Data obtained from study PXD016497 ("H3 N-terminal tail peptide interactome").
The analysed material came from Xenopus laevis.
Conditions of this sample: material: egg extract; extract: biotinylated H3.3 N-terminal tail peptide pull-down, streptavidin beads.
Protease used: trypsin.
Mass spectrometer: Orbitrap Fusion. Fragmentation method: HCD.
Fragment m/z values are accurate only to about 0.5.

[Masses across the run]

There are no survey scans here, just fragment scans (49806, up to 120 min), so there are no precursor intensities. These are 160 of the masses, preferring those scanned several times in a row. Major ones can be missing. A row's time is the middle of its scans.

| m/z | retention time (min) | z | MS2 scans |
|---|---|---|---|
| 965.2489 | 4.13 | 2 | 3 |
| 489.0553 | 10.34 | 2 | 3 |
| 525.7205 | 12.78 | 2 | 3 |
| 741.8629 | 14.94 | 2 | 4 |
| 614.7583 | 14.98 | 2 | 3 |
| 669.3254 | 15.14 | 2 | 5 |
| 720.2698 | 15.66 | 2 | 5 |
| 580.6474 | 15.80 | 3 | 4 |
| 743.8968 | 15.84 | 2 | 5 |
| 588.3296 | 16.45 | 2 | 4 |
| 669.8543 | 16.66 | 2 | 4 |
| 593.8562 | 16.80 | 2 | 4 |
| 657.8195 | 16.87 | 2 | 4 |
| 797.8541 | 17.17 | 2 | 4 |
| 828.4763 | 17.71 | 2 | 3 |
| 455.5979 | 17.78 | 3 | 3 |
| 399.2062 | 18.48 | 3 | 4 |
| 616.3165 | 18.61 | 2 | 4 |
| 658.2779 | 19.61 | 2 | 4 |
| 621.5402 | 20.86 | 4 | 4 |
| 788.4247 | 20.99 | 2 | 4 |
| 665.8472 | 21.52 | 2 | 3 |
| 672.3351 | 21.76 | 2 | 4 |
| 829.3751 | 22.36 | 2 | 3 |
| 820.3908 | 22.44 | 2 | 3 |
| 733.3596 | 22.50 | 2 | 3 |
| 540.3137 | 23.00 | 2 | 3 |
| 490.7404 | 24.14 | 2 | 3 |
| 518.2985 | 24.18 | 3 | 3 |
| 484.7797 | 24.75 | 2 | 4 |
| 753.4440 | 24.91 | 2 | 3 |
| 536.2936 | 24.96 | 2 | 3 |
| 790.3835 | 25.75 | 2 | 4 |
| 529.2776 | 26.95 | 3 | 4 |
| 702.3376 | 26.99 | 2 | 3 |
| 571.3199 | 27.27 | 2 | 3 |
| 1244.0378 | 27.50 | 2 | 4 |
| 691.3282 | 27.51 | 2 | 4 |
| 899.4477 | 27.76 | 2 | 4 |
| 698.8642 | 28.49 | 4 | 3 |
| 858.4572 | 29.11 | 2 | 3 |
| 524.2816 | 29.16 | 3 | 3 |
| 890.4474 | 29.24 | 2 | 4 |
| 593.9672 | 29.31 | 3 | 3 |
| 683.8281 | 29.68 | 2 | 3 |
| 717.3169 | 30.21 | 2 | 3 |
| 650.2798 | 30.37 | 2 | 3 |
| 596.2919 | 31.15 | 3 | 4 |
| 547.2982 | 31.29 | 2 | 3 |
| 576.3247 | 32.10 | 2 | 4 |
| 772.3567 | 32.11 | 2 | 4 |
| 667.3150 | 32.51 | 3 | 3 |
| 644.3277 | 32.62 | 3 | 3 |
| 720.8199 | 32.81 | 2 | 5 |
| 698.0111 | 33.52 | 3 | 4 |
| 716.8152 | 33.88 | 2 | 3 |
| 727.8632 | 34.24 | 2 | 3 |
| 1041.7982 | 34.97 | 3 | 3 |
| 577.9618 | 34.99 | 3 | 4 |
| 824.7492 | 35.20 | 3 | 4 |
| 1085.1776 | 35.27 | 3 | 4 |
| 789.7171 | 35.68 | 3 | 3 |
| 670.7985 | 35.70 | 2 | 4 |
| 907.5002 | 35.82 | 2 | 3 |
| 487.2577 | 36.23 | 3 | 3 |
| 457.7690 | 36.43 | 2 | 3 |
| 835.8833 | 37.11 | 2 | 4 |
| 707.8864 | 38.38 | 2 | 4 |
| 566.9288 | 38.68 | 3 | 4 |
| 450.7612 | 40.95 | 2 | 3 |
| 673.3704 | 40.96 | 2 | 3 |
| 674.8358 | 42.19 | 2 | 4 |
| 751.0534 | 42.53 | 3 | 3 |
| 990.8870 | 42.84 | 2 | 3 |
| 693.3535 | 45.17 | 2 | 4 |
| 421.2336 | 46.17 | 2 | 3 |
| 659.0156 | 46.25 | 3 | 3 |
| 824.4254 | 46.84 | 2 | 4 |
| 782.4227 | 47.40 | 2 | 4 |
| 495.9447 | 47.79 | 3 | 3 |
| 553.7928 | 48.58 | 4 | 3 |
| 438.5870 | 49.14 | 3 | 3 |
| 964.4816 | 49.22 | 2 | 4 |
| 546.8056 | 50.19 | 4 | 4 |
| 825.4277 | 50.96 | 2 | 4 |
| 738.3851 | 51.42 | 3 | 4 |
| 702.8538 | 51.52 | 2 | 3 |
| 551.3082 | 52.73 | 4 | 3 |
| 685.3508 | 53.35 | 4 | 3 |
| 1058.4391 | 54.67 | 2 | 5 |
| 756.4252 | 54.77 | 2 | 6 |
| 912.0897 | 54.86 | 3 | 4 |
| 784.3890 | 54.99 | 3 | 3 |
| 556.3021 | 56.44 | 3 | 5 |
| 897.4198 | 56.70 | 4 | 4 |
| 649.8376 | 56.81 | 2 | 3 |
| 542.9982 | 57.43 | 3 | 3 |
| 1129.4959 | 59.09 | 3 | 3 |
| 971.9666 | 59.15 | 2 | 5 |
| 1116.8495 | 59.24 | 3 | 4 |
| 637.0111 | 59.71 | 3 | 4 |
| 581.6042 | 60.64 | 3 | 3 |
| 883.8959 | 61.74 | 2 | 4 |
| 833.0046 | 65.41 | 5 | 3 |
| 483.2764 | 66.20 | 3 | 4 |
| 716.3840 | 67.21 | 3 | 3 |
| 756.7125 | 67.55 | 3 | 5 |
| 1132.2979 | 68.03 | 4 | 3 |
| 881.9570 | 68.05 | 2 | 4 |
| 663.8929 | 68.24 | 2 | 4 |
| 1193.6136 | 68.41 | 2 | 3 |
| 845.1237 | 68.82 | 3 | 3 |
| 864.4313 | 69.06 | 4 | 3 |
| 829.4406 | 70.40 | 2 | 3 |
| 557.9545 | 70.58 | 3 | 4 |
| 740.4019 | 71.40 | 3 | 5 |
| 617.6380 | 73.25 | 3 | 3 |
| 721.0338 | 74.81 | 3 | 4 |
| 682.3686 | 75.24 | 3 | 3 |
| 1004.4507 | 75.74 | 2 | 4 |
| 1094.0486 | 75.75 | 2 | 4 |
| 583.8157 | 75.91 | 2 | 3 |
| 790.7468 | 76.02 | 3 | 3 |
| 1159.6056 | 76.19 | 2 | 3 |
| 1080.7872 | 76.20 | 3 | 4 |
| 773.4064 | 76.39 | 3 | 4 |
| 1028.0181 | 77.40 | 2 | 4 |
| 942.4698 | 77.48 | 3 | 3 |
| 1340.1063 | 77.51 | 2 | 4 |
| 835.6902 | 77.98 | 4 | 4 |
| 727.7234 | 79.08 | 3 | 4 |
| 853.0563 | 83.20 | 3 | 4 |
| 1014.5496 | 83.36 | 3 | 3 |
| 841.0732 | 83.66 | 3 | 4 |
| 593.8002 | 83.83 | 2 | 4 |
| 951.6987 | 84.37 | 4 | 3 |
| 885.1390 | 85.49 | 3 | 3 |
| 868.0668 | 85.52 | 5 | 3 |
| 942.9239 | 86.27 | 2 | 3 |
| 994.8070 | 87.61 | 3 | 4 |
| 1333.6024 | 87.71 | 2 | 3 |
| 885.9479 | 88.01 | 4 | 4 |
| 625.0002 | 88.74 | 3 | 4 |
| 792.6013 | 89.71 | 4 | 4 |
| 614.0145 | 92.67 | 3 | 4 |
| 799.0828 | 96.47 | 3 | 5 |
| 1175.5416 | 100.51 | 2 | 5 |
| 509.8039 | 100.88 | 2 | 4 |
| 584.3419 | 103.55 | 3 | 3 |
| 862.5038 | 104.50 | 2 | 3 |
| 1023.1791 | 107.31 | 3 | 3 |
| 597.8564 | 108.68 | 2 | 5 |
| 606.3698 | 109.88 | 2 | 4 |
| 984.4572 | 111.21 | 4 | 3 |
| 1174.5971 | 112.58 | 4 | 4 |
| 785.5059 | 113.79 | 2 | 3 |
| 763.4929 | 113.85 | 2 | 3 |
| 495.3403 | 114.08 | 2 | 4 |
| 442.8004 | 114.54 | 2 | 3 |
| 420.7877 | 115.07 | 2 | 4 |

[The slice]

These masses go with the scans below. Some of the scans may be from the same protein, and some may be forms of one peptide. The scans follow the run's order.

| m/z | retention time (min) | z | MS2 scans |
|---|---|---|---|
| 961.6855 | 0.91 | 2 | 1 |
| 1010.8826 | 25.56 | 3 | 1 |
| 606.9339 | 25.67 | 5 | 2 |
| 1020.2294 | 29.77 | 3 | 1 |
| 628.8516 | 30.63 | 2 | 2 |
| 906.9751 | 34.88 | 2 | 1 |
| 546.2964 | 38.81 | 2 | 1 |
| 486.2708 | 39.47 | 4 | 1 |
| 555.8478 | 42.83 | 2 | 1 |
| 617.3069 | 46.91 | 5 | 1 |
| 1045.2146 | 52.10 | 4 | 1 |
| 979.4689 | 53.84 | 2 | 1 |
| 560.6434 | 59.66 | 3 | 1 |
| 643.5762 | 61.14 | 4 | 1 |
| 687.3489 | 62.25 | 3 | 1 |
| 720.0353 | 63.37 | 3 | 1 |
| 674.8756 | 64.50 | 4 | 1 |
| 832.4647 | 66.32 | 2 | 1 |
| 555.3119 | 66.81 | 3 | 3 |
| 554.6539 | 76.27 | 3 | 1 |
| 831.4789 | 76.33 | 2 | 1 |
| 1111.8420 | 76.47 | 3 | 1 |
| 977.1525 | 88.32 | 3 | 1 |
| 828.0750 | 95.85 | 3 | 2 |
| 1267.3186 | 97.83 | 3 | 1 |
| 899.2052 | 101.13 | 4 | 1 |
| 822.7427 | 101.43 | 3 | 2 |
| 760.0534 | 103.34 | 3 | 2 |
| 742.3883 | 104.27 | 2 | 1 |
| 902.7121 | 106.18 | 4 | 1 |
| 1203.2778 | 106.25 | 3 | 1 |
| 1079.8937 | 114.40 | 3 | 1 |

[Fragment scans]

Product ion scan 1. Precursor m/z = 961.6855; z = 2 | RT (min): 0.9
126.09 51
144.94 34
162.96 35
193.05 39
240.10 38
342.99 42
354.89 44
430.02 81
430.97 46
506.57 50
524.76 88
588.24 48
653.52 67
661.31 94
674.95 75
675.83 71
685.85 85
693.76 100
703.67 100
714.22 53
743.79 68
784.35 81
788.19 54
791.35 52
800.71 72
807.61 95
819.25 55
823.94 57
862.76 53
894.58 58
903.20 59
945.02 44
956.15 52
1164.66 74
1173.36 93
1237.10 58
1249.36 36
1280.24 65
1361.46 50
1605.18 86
Annotation: nothing assigned
Interpretation: not identified

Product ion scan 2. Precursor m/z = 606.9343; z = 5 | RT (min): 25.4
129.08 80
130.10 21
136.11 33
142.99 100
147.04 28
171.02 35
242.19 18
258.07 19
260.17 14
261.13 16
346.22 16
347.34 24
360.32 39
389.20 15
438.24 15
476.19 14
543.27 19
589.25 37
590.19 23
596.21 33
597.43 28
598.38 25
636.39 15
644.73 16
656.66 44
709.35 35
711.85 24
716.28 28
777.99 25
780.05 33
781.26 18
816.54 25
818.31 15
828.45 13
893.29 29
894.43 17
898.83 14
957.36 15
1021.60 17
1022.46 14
Annotation:
mz,ion
147.04,y1
438.24,y3
596.21,y5
709.35,y6
893.29,y8
1021.60,y9
816.54,y21^3
171.02,b2
242.19,b3
129.08,y1-H2O
258.07,y2-NH3
142.99,a2
136.11,imm Y
894.43,y8+i
1022.46,y9+i
Interpretation: AVATIKPAHVLQEKEEQHQIAISAYQK [highly likely, 90%]

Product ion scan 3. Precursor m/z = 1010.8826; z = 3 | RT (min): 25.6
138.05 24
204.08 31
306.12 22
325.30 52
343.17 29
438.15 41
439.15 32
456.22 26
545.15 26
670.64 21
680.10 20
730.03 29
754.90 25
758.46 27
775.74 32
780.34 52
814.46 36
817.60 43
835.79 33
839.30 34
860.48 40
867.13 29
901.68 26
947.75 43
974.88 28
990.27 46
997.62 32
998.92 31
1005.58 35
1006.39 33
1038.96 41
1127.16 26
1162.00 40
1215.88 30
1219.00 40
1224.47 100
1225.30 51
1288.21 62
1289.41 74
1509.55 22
Annotation:
mz,ion
138.05,y2^2
438.15,y3
780.34,y7
901.68,y15^2
1224.47,y21^2
1288.21,y22^2
343.17,b4
456.22,b5
680.10,b13^2
1005.58,b18^2
1162.00,b21^2
Interpretation: AVATIKPAHVLQEKEEQHQIAISAYQK [highly likely, 90%]

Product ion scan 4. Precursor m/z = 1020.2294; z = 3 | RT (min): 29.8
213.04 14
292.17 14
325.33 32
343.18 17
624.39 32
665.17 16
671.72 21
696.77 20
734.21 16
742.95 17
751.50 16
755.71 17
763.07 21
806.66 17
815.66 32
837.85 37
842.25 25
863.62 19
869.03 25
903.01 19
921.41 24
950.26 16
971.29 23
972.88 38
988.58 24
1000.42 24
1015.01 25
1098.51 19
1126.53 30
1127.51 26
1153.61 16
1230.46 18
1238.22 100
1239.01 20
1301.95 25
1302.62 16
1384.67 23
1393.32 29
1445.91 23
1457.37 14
Annotation:
mz,ion
624.39,y5
921.41,y8
1238.22,y21^2
343.18,b4
988.58,b10
1126.53,b20^2
325.33,b4-H2O
Interpretation: AVATIKPAHVLQEKEEQHQIAIVSYQK [highly likely, 90%]

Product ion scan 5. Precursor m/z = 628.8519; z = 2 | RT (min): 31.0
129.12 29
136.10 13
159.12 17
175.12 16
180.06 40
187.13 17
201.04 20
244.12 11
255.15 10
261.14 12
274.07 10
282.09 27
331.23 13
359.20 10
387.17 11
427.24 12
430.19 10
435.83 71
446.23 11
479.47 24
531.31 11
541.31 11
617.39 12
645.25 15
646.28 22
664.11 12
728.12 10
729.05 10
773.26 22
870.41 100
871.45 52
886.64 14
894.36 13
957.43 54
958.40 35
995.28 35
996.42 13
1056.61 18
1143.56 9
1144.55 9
Annotation:
mz,ion
175.12,y1
274.07,y2
331.23,y3
430.19,y4
531.31,y5
645.25,y6
773.26,y7
870.41,y8
435.83,y8^2
957.43,y9
479.47,y9^2
1056.61,y10
1143.56,y11
201.04,b2
387.17,b4
282.09,b3-H2O
359.20,a4
871.45,y8+i
958.40,y9+i
Interpretation: LSVSPQNTVGVR [almost certain, 99%]

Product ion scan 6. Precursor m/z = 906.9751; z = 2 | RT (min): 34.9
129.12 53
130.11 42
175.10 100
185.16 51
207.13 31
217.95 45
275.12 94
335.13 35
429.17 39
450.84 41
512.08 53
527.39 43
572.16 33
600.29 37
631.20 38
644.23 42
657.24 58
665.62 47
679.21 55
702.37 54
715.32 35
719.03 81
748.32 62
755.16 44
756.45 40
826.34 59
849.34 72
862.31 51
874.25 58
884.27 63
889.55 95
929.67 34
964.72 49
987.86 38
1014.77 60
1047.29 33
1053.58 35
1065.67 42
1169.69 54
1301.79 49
Annotation:
mz,ion
175.10,y1
644.23,y6
929.67,y9
1301.79,y12
512.08,b4
755.16,b6
884.27,b7
1169.69,b10
Interpretation: IRLENEEEGVPSTAIR [highly likely, 90%]

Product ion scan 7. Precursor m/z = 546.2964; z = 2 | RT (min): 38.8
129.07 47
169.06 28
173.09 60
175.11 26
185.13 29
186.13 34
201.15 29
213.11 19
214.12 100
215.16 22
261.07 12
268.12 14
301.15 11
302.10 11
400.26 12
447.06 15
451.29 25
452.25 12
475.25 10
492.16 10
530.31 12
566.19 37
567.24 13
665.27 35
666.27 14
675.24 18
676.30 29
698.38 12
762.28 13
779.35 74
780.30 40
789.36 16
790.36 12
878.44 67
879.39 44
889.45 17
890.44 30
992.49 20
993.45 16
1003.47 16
Annotation:
mz,ion
175.11,y1
451.29,y3
566.19,y4
665.27,y5
779.35,y6
878.44,y7
992.49,y8
214.12,b2
186.13,a2
889.45,a8
567.24,y4+i
666.27,y5+i
780.30,y6+i
879.39,y7+i
993.45,y8+i
Interpretation: VNVNVDYIR [almost certain, 99%]

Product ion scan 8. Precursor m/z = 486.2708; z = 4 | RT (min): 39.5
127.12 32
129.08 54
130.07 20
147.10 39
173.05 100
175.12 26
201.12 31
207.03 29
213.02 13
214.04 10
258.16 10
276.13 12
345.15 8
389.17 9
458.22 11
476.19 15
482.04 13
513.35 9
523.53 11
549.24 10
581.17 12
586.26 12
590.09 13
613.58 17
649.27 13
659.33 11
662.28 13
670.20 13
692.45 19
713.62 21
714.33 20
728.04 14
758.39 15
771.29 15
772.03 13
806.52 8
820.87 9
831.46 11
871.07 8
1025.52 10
Annotation:
mz,ion
147.10,y1
276.13,y2
831.46,y8
1025.52,y10
513.35,y10^2
613.58,y12^2
649.27,y13^2
692.45,y14^2
728.04,y15^2
771.29,y16^2
201.12,b2
129.08,y1-H2O
258.16,y2-H2O
173.05,a2
482.04,prec-H2O^4
Interpretation: SILSSASATVGHGISAVKEK [almost certain, 99%]

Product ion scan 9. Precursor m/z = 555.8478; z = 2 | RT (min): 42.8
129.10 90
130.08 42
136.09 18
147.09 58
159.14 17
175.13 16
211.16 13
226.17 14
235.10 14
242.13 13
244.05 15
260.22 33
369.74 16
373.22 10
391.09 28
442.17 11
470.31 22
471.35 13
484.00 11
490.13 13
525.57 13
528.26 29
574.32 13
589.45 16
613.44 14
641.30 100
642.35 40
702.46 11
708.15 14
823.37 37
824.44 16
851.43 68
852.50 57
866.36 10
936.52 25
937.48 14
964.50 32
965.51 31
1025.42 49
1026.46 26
Annotation:
mz,ion
147.09,y1
260.22,y2
373.22,y3
470.31,y4
528.26,b4
641.30,b5
369.74,b6^2
851.43,b7
964.50,b8
129.10,a1
242.13,y2-H2O or a2
936.52,y8-H2O or a8
642.35,b5+i
Interpretation: RLEEIPLLK [almost certain, 99%]

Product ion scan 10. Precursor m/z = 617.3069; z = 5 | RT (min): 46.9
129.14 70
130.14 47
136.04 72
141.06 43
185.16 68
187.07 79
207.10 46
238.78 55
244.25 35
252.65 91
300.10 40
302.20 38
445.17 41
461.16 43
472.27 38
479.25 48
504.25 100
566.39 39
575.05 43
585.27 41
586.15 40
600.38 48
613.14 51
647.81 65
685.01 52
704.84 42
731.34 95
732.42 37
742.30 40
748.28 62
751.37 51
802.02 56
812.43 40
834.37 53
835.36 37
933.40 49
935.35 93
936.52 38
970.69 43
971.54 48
Annotation:
mz,ion
731.34,y6
802.02,y14^2
504.25,b5
252.65,b5^2
302.20,b6^2
647.81,b18^3
129.14,y1-H2O
732.42,y6+i
Interpretation: HGATHVFASKDSEITDEDINAILERGEK [highly likely, 90%]

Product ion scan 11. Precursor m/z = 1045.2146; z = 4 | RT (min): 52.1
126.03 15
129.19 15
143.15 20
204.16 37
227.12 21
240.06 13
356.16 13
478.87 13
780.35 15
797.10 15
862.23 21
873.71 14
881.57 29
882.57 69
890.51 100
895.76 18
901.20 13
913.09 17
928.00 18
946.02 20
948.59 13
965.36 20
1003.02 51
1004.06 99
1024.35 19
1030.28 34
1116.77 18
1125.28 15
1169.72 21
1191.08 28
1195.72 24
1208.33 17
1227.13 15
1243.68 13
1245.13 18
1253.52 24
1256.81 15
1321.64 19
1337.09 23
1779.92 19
Annotation:
mz,ion
1779.92,y16
890.51,y16^2
1125.28,y20^2
1253.52,y22^2
873.71,y23^3
1003.02,y27^3
1169.72,y31^3
780.35,b14^2
965.36,b17^2
1030.28,b18^2
129.19,y1-H2O
240.06,b3-H2O
1191.08,b21-H2O^2
143.15,a2
Interpretation: AVSDWIDQQEKDSGIEQENPEPEETETTEEGKDSEAK [about even, 60%]

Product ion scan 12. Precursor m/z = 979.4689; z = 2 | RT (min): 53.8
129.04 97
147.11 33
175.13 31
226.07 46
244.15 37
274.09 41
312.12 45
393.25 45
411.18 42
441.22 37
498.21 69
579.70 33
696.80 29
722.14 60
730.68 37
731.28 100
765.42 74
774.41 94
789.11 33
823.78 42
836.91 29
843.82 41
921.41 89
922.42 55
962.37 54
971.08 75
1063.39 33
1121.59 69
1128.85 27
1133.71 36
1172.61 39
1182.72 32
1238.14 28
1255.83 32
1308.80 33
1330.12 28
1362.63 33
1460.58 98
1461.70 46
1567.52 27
Annotation:
mz,ion
147.11,y1
765.42,y6
921.41,y8
1121.59,y10
1460.58,y13
731.28,y13^2
774.41,y14^2
823.78,y15^2
312.12,b3
411.18,b4
498.21,b5
129.04,y1-H2O
393.25,b4-H2O
922.42,y8+i
1461.70,y13+i
Interpretation: [-17.0265]-QLSVSPQNTVGVRCDEDK [highly likely, 90%]

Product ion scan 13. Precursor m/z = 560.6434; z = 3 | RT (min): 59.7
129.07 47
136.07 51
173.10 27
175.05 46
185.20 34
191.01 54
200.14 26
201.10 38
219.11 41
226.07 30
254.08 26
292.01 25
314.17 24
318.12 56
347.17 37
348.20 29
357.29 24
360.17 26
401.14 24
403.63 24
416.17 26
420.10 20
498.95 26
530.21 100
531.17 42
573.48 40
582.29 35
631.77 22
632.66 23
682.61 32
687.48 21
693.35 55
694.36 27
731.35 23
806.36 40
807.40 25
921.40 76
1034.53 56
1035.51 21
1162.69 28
Annotation:
mz,ion
175.05,y1
360.17,y3
530.21,y5
693.35,y6
347.17,y6^2
806.36,y7
403.63,y7^2
921.40,y8
1034.53,y9
1162.69,y10
582.29,y10^2
631.77,y11^2
731.35,y13^2
219.11,b2
318.12,b3
401.14,b4-H2O
191.01,a2
136.07,imm Y
531.17,y5+i
694.36,y6+i
807.40,y7+i
1035.51,y9+i
Interpretation: M[+15.9949]AVTVQLDLYGIGKR [almost certain, 99%]

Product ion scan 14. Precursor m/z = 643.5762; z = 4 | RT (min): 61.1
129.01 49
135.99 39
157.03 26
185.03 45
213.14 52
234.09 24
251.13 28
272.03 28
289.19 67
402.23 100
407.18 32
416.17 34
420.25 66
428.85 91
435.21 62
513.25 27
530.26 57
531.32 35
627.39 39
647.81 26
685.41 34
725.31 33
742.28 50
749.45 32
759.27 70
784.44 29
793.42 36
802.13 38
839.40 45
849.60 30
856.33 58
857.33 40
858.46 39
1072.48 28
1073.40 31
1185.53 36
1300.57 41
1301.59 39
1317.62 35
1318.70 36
Annotation:
mz,ion
289.19,y2
402.23,y3
530.26,y4
759.27,y6
856.33,y7
428.85,y7^2
185.03,b2
435.21,b4
1072.48,b9
1185.53,b10
1300.57,b11
802.13,b14^2
272.03,y2-NH3
513.25,y4-NH3
749.45,b13-H2O^2
157.03,a2
135.99,imm Y
857.33,y7+i
1301.59,b11+i
Interpretation: ALLHPYFDDLDKSSLPDNQIRN [almost certain, 99%]

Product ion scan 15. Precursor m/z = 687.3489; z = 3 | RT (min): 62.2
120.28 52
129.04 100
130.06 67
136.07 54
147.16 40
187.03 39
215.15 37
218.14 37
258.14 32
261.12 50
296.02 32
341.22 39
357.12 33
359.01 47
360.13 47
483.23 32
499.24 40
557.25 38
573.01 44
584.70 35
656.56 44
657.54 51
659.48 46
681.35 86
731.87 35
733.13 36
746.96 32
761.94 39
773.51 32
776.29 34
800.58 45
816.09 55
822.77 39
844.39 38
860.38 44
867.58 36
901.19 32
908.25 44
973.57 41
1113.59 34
Annotation: nothing assigned
Interpretation: unknown

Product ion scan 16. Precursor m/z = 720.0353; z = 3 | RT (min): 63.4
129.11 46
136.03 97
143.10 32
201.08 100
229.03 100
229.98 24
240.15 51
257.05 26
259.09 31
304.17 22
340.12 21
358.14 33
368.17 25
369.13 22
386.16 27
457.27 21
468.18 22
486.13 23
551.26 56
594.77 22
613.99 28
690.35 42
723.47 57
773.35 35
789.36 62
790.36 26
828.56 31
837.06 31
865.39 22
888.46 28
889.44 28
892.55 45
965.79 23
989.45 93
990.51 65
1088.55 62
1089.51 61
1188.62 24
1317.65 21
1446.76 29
Annotation:
mz,ion
304.17,y2
690.35,y5
789.36,y6
888.46,y7
989.45,y8
1088.55,y9
594.77,y10^2
723.47,y12^2
773.35,y13^2
837.06,y14^2
965.79,y16^2
229.03,b2
358.14,b3
486.13,b4
340.12,b3-H2O
468.18,b4-H2O
201.08,a2
790.36,y6+i
990.51,y8+i
Interpretation: VEEQQVEEVVTVVEEKER [almost certain, 99%]

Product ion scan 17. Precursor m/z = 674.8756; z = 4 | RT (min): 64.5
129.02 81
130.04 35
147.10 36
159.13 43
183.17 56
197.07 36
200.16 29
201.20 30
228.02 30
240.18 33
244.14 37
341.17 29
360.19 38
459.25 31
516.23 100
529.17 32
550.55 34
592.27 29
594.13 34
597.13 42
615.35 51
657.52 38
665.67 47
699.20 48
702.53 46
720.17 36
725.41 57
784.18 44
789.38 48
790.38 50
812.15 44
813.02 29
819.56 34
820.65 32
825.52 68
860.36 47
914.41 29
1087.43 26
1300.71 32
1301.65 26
Annotation:
mz,ion
360.19,y3
459.25,y4
516.23,y5
615.35,y6
702.53,y7
789.38,y8
860.36,y9
244.14,b2
1300.71,b12
665.67,b20^3
699.20,y15^2 or b13^2
1301.65,b12+i
Interpretation: KDKYSLPGNLLAPGVSPVASSVGVGQR [highly likely, 90%]

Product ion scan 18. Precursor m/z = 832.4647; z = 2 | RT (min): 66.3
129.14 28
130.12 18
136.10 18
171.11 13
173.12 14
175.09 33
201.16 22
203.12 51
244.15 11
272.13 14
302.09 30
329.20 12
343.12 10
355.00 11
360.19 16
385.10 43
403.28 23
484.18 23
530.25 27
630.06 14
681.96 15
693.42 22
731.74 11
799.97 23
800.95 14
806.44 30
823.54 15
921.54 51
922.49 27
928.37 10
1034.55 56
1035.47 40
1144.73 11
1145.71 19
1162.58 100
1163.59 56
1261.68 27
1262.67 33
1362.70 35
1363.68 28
Against scan 13, the neutral mass is about 15.99 Da lighter. Recurring here: scan 13's y3, y5, y6, y7, y8, y9 and y10. Shifted by that mass: that scan's b2 to 203.12, b3 to 302.09.
Annotation:
mz,ion
360.19,y3
530.25,y5
693.42,y6
806.44,y7
921.54,y8
1034.55,y9
1162.58,y10
1261.68,y11
1362.70,y12
681.96,y12^2
203.12,b2
302.09,b3
403.28,b4
343.12,y3-NH3
385.10,b4-H2O
484.18,b5-H2O
175.09,y1 or a2
823.54,prec-H2O^2
136.10,imm Y
922.49,y8+i
1035.47,y9+i
1163.59,y10+i
1363.68,y12+i
Interpretation: MAVTVQLDLYGIGKR [almost certain, 99%]

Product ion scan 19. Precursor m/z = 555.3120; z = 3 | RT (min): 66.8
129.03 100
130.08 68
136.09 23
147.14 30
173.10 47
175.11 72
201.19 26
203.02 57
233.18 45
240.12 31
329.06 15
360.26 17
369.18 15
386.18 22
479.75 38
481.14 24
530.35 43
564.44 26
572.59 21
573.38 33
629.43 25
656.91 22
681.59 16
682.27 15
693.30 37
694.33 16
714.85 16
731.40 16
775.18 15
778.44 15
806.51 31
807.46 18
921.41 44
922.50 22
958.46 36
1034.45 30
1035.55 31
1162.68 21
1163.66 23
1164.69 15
The same neutral mass as scan 18, at another charge and at about the same time. The peaks in common include that scan's y3, y5, y6, y7, y8, y9, y10 and y12^2.
Annotation:
mz,ion
175.11,y1
360.26,y3
530.35,y5
693.30,y6
806.51,y7
921.41,y8
1034.45,y9
1162.68,y10
682.27,y12^2
731.40,y13^2
203.02,b2
136.09,imm Y
694.33,y6+i
807.46,y7+i
922.50,y8+i
Interpretation: MAVTVQLDLYGIGKR [almost certain, 99%]

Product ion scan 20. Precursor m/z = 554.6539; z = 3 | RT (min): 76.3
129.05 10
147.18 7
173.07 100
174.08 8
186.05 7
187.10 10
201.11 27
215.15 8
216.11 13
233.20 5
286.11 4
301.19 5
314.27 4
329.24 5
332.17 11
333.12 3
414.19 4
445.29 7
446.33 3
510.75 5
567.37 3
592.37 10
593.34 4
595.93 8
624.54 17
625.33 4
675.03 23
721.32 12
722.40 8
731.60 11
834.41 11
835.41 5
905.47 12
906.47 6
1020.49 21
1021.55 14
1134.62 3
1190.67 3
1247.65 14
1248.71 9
Annotation:
mz,ion
147.18,y1
332.17,y3
445.29,y4
592.37,y5
721.32,y6
834.41,y7
905.47,y8
1020.49,y9
510.75,y9^2
567.37,y10^2
1190.67,y11
595.93,y11^2
1247.65,y12
624.54,y12^2
675.03,y13^2
731.60,y14^2
201.11,b2
129.05,y1-H2O
173.07,a2
286.11,a3
593.34,y5+i
835.41,y7+i
906.47,y8+i
1021.55,y9+i
1248.71,y12+i
Interpretation: TVLTGGLDALEFIGKK [almost certain, 99%]

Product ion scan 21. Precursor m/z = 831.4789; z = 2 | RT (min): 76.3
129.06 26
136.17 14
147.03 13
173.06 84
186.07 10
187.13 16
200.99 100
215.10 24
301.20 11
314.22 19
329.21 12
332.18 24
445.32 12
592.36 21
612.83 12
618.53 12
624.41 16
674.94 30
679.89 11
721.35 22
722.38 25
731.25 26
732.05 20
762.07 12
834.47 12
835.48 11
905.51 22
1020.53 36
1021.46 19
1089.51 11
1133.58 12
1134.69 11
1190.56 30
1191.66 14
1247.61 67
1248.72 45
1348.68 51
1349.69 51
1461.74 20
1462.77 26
The same neutral mass as scan 20, at another charge and at about the same time. Shared peaks include that scan's y6, y7, y8, y9, y11, y12, y13^2 and y14^2.
Annotation:
mz,ion
147.03,y1
332.18,y3
445.32,y4
592.36,y5
721.35,y6
834.47,y7
905.51,y8
1020.53,y9
1133.58,y10
1190.56,y11
1247.61,y12
1348.68,y13
674.94,y13^2
1461.74,y14
731.25,y14^2
200.99,b2
314.22,b3
129.06,y1-H2O
722.38,y14-H2O^2
173.06,a2
624.41,y12^2 or b7-H2O
1021.46,y9+i
1191.66,y11+i
1248.72,y12+i
1349.69,y13+i
Interpretation: TVLTGGLDALEFIGKK [almost certain, 99%]

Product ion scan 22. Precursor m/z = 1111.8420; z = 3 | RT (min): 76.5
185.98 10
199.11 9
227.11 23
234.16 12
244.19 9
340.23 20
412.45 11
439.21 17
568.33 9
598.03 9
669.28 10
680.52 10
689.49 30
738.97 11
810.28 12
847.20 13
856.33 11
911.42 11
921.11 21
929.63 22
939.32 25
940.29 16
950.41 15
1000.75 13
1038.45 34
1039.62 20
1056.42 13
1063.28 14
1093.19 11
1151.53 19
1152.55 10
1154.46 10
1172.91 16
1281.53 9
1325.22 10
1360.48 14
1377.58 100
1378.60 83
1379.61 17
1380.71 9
Annotation:
mz,ion
234.16,y2
810.28,y7
939.32,y8
1038.45,y9
1151.53,y10
1377.58,y12
689.49,y12^2
738.97,y13^2
244.19,b5^2
929.63,b18^2
199.11,b2-NH3
669.28,b7-NH3
950.41,b10-NH3
856.33,b17-NH3^2 or b17-H2O^2
1360.48,y25^2 or y12-NH3
940.29,y8+i
1039.62,y9+i
1152.55,y10+i
1378.60,y12+i
Interpretation: QSVDGKAPLASGEEEDDEVPELVENFDEASK [highly likely, 90%]

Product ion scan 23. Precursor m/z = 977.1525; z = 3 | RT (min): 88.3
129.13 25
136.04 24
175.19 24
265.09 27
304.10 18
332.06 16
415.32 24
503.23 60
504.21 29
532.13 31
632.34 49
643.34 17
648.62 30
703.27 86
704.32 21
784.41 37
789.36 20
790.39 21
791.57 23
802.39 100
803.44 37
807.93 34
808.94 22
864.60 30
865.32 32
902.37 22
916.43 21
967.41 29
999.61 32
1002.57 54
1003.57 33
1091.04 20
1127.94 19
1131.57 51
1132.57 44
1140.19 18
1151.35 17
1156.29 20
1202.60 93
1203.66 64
Annotation:
mz,ion
175.19,y1
503.23,y5
632.34,y6
703.27,y7
802.39,y8
1002.57,y10
1131.57,y11
1202.60,y12
902.37,y18^2
807.93,b15^2
864.60,b16^2
784.41,y8-H2O
332.06,b3-H2O
265.09,a2
136.04,imm Y
704.32,y7+i
803.44,y8+i
1003.57,y10+i
1132.57,y11+i
1203.66,y12+i
Interpretation: EYGTVYLGKDTSGENIAESLVAEGLASR [highly likely, 90%]

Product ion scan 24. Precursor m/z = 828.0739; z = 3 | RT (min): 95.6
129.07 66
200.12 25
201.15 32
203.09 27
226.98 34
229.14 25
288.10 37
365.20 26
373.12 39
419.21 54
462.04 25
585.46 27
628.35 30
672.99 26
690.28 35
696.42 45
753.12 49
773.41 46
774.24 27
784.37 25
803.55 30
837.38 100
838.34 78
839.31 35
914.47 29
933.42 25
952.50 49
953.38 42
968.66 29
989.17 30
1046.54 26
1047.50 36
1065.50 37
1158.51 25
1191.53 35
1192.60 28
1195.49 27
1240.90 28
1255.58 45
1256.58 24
Annotation:
mz,ion
365.20,y3
837.38,y7
419.21,y7^2
952.50,y8
1065.50,y9
288.10,b5^2
690.28,b6
803.55,b7
1046.54,b9
129.07,y1-H2O
200.12,y2-H2O
1047.50,y9-H2O
914.47,b8-H2O
Interpretation: AFKDIDIENLEELDPDFIM[+15.9949]AK [highly likely, 90%]

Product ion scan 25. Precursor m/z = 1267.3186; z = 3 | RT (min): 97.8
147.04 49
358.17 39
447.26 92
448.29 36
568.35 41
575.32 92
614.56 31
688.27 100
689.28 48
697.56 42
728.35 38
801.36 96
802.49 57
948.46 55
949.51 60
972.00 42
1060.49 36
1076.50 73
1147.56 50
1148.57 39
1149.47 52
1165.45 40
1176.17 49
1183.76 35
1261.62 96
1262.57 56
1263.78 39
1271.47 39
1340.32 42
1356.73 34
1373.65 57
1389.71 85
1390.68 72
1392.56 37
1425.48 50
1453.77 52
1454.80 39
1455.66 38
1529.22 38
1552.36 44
Annotation:
mz,ion
147.04,y1
447.26,y4
575.32,y5
688.27,y6
801.36,y7
948.46,y8
1076.50,y9
1147.56,y10
1261.62,y11
1389.71,y12
1552.36,y28^2
358.17,b3
568.35,b5
614.56,b11^2
1453.77,b13
1149.47,b21^2
448.29,y4+i
689.28,y6+i
802.49,y7+i
1148.57,y10+i
1262.57,y11+i
1390.68,y12+i
1454.80,b13+i
Interpretation: IDEPLEGSDDRIITITGTQDQIQNAQFLLQNSVK [almost certain, 99%]

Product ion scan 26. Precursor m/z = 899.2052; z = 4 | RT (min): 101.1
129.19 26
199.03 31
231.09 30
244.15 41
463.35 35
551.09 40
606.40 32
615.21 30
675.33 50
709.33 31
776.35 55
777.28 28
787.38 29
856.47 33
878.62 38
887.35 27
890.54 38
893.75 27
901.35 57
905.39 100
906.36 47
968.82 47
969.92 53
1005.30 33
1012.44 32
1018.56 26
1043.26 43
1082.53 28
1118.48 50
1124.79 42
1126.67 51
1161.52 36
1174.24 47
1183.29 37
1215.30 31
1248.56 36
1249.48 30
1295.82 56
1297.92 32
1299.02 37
Annotation:
mz,ion
675.33,y6
776.35,y7
905.39,y8
1018.56,y17^2
1126.67,y19^2
1183.29,y20^2
1297.92,y22^2
463.35,b4
787.38,b7
551.09,b10^2
615.21,b11^2
901.35,b16^2
1043.26,b18^2
1124.79,b19^2
1174.24,b20^2
1295.82,b22^2
129.19,y1-H2O
887.35,y8-H2O
1082.53,b10-H2O
969.92,b17^2 or y25^3
777.28,y7+i
906.36,y8+i
Interpretation: NANYKPVLVTEITDELHFYVQDVETGTQLEK [almost certain, 99%]

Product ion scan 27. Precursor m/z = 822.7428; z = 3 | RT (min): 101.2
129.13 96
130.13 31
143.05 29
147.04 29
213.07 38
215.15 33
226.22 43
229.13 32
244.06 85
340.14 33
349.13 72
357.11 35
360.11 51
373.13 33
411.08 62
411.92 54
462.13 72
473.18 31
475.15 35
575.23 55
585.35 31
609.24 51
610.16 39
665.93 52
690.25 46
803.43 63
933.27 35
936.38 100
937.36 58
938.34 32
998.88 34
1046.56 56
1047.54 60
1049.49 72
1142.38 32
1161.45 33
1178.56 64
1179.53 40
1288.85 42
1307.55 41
Compared with scan 24, the neutral mass is about 15.99 Da lighter. Recurring here: scan 24's b6, b7 and b9. Shifted by that mass: that scan's y3 to 349.13, y8 to 936.38, y9 to 1049.49.
Annotation:
mz,ion
147.04,y1
349.13,y3
609.24,y5
936.38,y8
1049.49,y9
1178.56,y10
1307.55,y11
575.23,b5
690.25,b6
803.43,b7
1046.56,b9
129.13,y1-H2O
462.13,b4 or y4
937.36,y8+i
1179.53,y10+i
Interpretation: AFKDIDIENLEELDPDFIMAK [almost certain, 99%]

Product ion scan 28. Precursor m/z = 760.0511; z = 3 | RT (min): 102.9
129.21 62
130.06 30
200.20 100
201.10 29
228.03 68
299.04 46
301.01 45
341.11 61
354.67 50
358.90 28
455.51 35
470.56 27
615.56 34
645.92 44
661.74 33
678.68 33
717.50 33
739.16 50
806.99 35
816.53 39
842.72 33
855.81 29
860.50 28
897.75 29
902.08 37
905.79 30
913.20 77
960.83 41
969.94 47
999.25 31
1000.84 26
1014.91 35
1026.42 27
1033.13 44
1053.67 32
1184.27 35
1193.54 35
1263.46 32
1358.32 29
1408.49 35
Annotation:
mz,ion
1408.49,y12
470.56,y12^3
855.81,y14^2
913.20,y15^2
969.94,y16^2
1026.42,y17^2
228.03,b2
341.11,b3
717.50,b12^2
200.20,a2 or y2-H2O
Interpretation: NLLLDDWTDFNSEIDRIAK [highly likely, 90%]

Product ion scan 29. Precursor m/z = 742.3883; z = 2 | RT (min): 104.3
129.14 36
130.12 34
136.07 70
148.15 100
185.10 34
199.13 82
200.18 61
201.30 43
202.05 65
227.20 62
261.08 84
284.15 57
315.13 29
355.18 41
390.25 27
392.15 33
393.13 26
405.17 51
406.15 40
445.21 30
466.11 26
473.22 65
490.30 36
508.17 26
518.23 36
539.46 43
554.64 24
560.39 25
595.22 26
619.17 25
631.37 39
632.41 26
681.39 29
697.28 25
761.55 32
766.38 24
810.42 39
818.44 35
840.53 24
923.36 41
Annotation:
mz,ion
148.15,y1
261.08,y2
227.20,b2
284.15,b3
355.18,b4
518.23,b5
631.37,b6
923.36,b8
199.13,a2
490.30,a5
766.38,a7
136.07,imm Y
Interpretation: LLGAYLYEVSNLE [almost certain, 99%]

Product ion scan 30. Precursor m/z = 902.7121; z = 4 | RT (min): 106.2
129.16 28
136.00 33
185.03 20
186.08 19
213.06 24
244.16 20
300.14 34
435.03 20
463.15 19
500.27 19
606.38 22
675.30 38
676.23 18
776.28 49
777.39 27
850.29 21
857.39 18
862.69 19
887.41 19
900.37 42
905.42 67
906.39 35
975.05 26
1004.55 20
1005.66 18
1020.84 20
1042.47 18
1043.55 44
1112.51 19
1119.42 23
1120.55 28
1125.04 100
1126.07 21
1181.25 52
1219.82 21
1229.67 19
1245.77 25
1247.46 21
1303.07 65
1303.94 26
Annotation:
mz,ion
675.30,y6
776.28,y7
905.42,y8
1004.55,y9
1119.42,y10
1247.46,y11
300.14,b3
463.15,b4
900.37,b8
500.27,b9^2
1229.67,b11
1125.04,b19^2
1181.25,b20^2
1303.07,b22^2
887.41,y8-H2O
136.00,imm Y
676.23,y6+i
777.39,y7+i
906.39,y8+i
Interpretation: NANYKPVLVTEITDELHFYIQDVETGTQLEK [highly likely, 90%]

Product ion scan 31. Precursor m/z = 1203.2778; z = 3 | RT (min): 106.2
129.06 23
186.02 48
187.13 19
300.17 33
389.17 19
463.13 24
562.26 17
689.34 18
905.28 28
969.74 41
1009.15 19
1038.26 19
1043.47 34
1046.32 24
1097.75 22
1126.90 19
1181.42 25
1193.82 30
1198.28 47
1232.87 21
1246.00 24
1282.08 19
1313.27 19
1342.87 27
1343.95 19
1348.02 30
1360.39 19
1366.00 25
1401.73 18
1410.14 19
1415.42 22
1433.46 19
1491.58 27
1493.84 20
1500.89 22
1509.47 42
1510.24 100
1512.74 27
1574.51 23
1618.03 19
The same neutral mass as scan 30, at another charge and at about the same time. The peaks in common include scan 30's b3, b4 and y8.
Annotation:
mz,ion
389.17,y3
905.28,y8
1360.39,y12
1509.47,y26^2
186.02,b2
300.17,b3
463.13,b4
1342.87,b12
969.74,b17^2
1043.47,b18^2
129.06,y1-H2O
1181.42,b20^2 or y20-H2O^2
1246.00,y21-NH3^2 or y21-H2O^2
1343.95,b12+i
Interpretation: NANYKPVLVTEITDELHFYIQDVETGTQLEK [highly likely, 90%]

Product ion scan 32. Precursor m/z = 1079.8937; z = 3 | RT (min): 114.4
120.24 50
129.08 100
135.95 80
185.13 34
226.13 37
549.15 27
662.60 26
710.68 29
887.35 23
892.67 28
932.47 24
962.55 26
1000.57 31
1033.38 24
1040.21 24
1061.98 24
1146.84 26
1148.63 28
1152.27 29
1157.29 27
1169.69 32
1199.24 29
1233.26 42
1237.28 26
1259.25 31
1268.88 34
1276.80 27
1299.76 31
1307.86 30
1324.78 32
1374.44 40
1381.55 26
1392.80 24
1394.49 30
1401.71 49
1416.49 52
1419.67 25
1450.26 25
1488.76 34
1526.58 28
Annotation: nothing assigned
Interpretation: not identified

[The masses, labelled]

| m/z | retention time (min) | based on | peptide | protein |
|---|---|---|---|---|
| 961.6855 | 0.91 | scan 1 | unknown | - |
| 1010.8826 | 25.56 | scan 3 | AVATIKPAHVLQEKEEQHQIAISAYQK | eif3a |
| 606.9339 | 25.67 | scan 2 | AVATIKPAHVLQEKEEQHQIAISAYQK | eif3a |
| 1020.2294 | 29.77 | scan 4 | AVATIKPAHVLQEKEEQHQIAIVSYQK | a variant or close relative of eif3a |
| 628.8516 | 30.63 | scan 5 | LSVSPQNTVGVR | Zona pellucida sperm-binding protein 3 (A0A974HUC6) |
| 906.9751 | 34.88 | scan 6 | IRLENEEEGVPSTAIR | cdk1-a (or a close relative) |
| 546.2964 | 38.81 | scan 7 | VNVNVDYIR | snd1.L |
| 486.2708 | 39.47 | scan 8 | SILSSASATVGHGISAVKEK | fam114a1.L |
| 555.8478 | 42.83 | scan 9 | RLEEIPLLK | eif3a |
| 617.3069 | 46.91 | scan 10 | HGATHVFASKDSEITDEDINAILERGEK | smarca5.S |
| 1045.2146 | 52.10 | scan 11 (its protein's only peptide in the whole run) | AVSDWIDQQEKDSGIEQENPEPEETETTEEGKDSEAK (uncertain) | ilf3-b, if the peptide is right (rests on one peptide) |
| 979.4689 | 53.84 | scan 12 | [-17.0265]-QLSVSPQNTVGVRCDEDK | Zona pellucida sperm-binding protein 3 (A0A974HUC6) |
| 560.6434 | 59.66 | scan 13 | M[+15.9949]AVTVQLDLYGIGKR | Zona pellucida sperm-binding protein 3 (A0A974HUC6) |
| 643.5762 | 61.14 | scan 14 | ALLHPYFDDLDKSSLPDNQIRN | cdk1-a |
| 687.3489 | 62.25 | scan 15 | unknown | - |
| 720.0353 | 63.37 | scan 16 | VEEQQVEEVVTVVEEKER | a variant or close relative of snd1.L |
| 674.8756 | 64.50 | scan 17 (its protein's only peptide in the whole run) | KDKYSLPGNLLAPGVSPVASSVGVGQR | sox3-a (rests on one peptide) |
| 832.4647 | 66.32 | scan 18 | MAVTVQLDLYGIGKR | Zona pellucida sperm-binding protein 3 (A0A974HUC6) |
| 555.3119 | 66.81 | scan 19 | MAVTVQLDLYGIGKR | Zona pellucida sperm-binding protein 3 (A0A974HUC6) |
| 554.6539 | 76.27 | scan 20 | TVLTGGLDALEFIGKK | fam114a1.L |
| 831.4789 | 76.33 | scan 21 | TVLTGGLDALEFIGKK | fam114a1.L |
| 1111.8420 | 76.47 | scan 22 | QSVDGKAPLASGEEEDDEVPELVENFDEASK | Transcription factor BTF3 (A0A974E2H6) |
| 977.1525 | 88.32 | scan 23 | EYGTVYLGKDTSGENIAESLVAEGLASR | snd1.L |
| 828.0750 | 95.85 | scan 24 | AFKDIDIENLEELDPDFIM[+15.9949]AK | eif3a |
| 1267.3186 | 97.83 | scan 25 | IDEPLEGSDDRIITITGTQDQIQNAQFLLQNSVK | hnrnpk.S |
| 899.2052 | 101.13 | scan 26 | NANYKPVLVTEITDELHFYVQDVETGTQLEK | a variant or close relative of snd1.L |
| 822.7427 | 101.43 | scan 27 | AFKDIDIENLEELDPDFIMAK | eif3a |
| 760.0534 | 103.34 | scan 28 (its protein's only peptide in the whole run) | NLLLDDWTDFNSEIDRIAK | usp40.L (rests on one peptide) |
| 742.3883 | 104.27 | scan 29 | LLGAYLYEVSNLE | cndp2.S |
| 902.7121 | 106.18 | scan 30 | NANYKPVLVTEITDELHFYIQDVETGTQLEK | snd1.L |
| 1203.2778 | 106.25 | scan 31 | NANYKPVLVTEITDELHFYIQDVETGTQLEK | snd1.L |
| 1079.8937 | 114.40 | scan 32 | unknown | - |

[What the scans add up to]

- Scans 2, 3, 4, 9, 24 and 27: 4 peptides of Eukaryotic translation initiation factor 3 subunit A (eif3a, A2VD00) or of its close relatives.
- Scans 5, 12, 13, 18 and 19: 3 peptides of Zona pellucida sperm-binding protein 3 (XELAEV_18019354mg, A0A974HUC6). These scans cover residues 62-94 of its 462 residues.
- Scans 6 and 14: 2 peptides of Cyclin-dependent kinase 1-A (cdk1-a, P35567). These scans cover residues 35-50 and 281-302 of its 302 residues. 1 of the peptides could also come from a close relative.
- Scans 7, 16, 23, 26, 30 and 31: 5 peptides of Staphylococcal nuclease domain-containing protein (snd1.L, A0A8J0ULR2) or of its close relatives.
- Scans 8, 20 and 21: 2 peptides of protein NOXP20 isoform X1 (fam114a1.L, A0A1L8HTP8). These scans cover residues 108-127 and 189-204 of its 524 residues.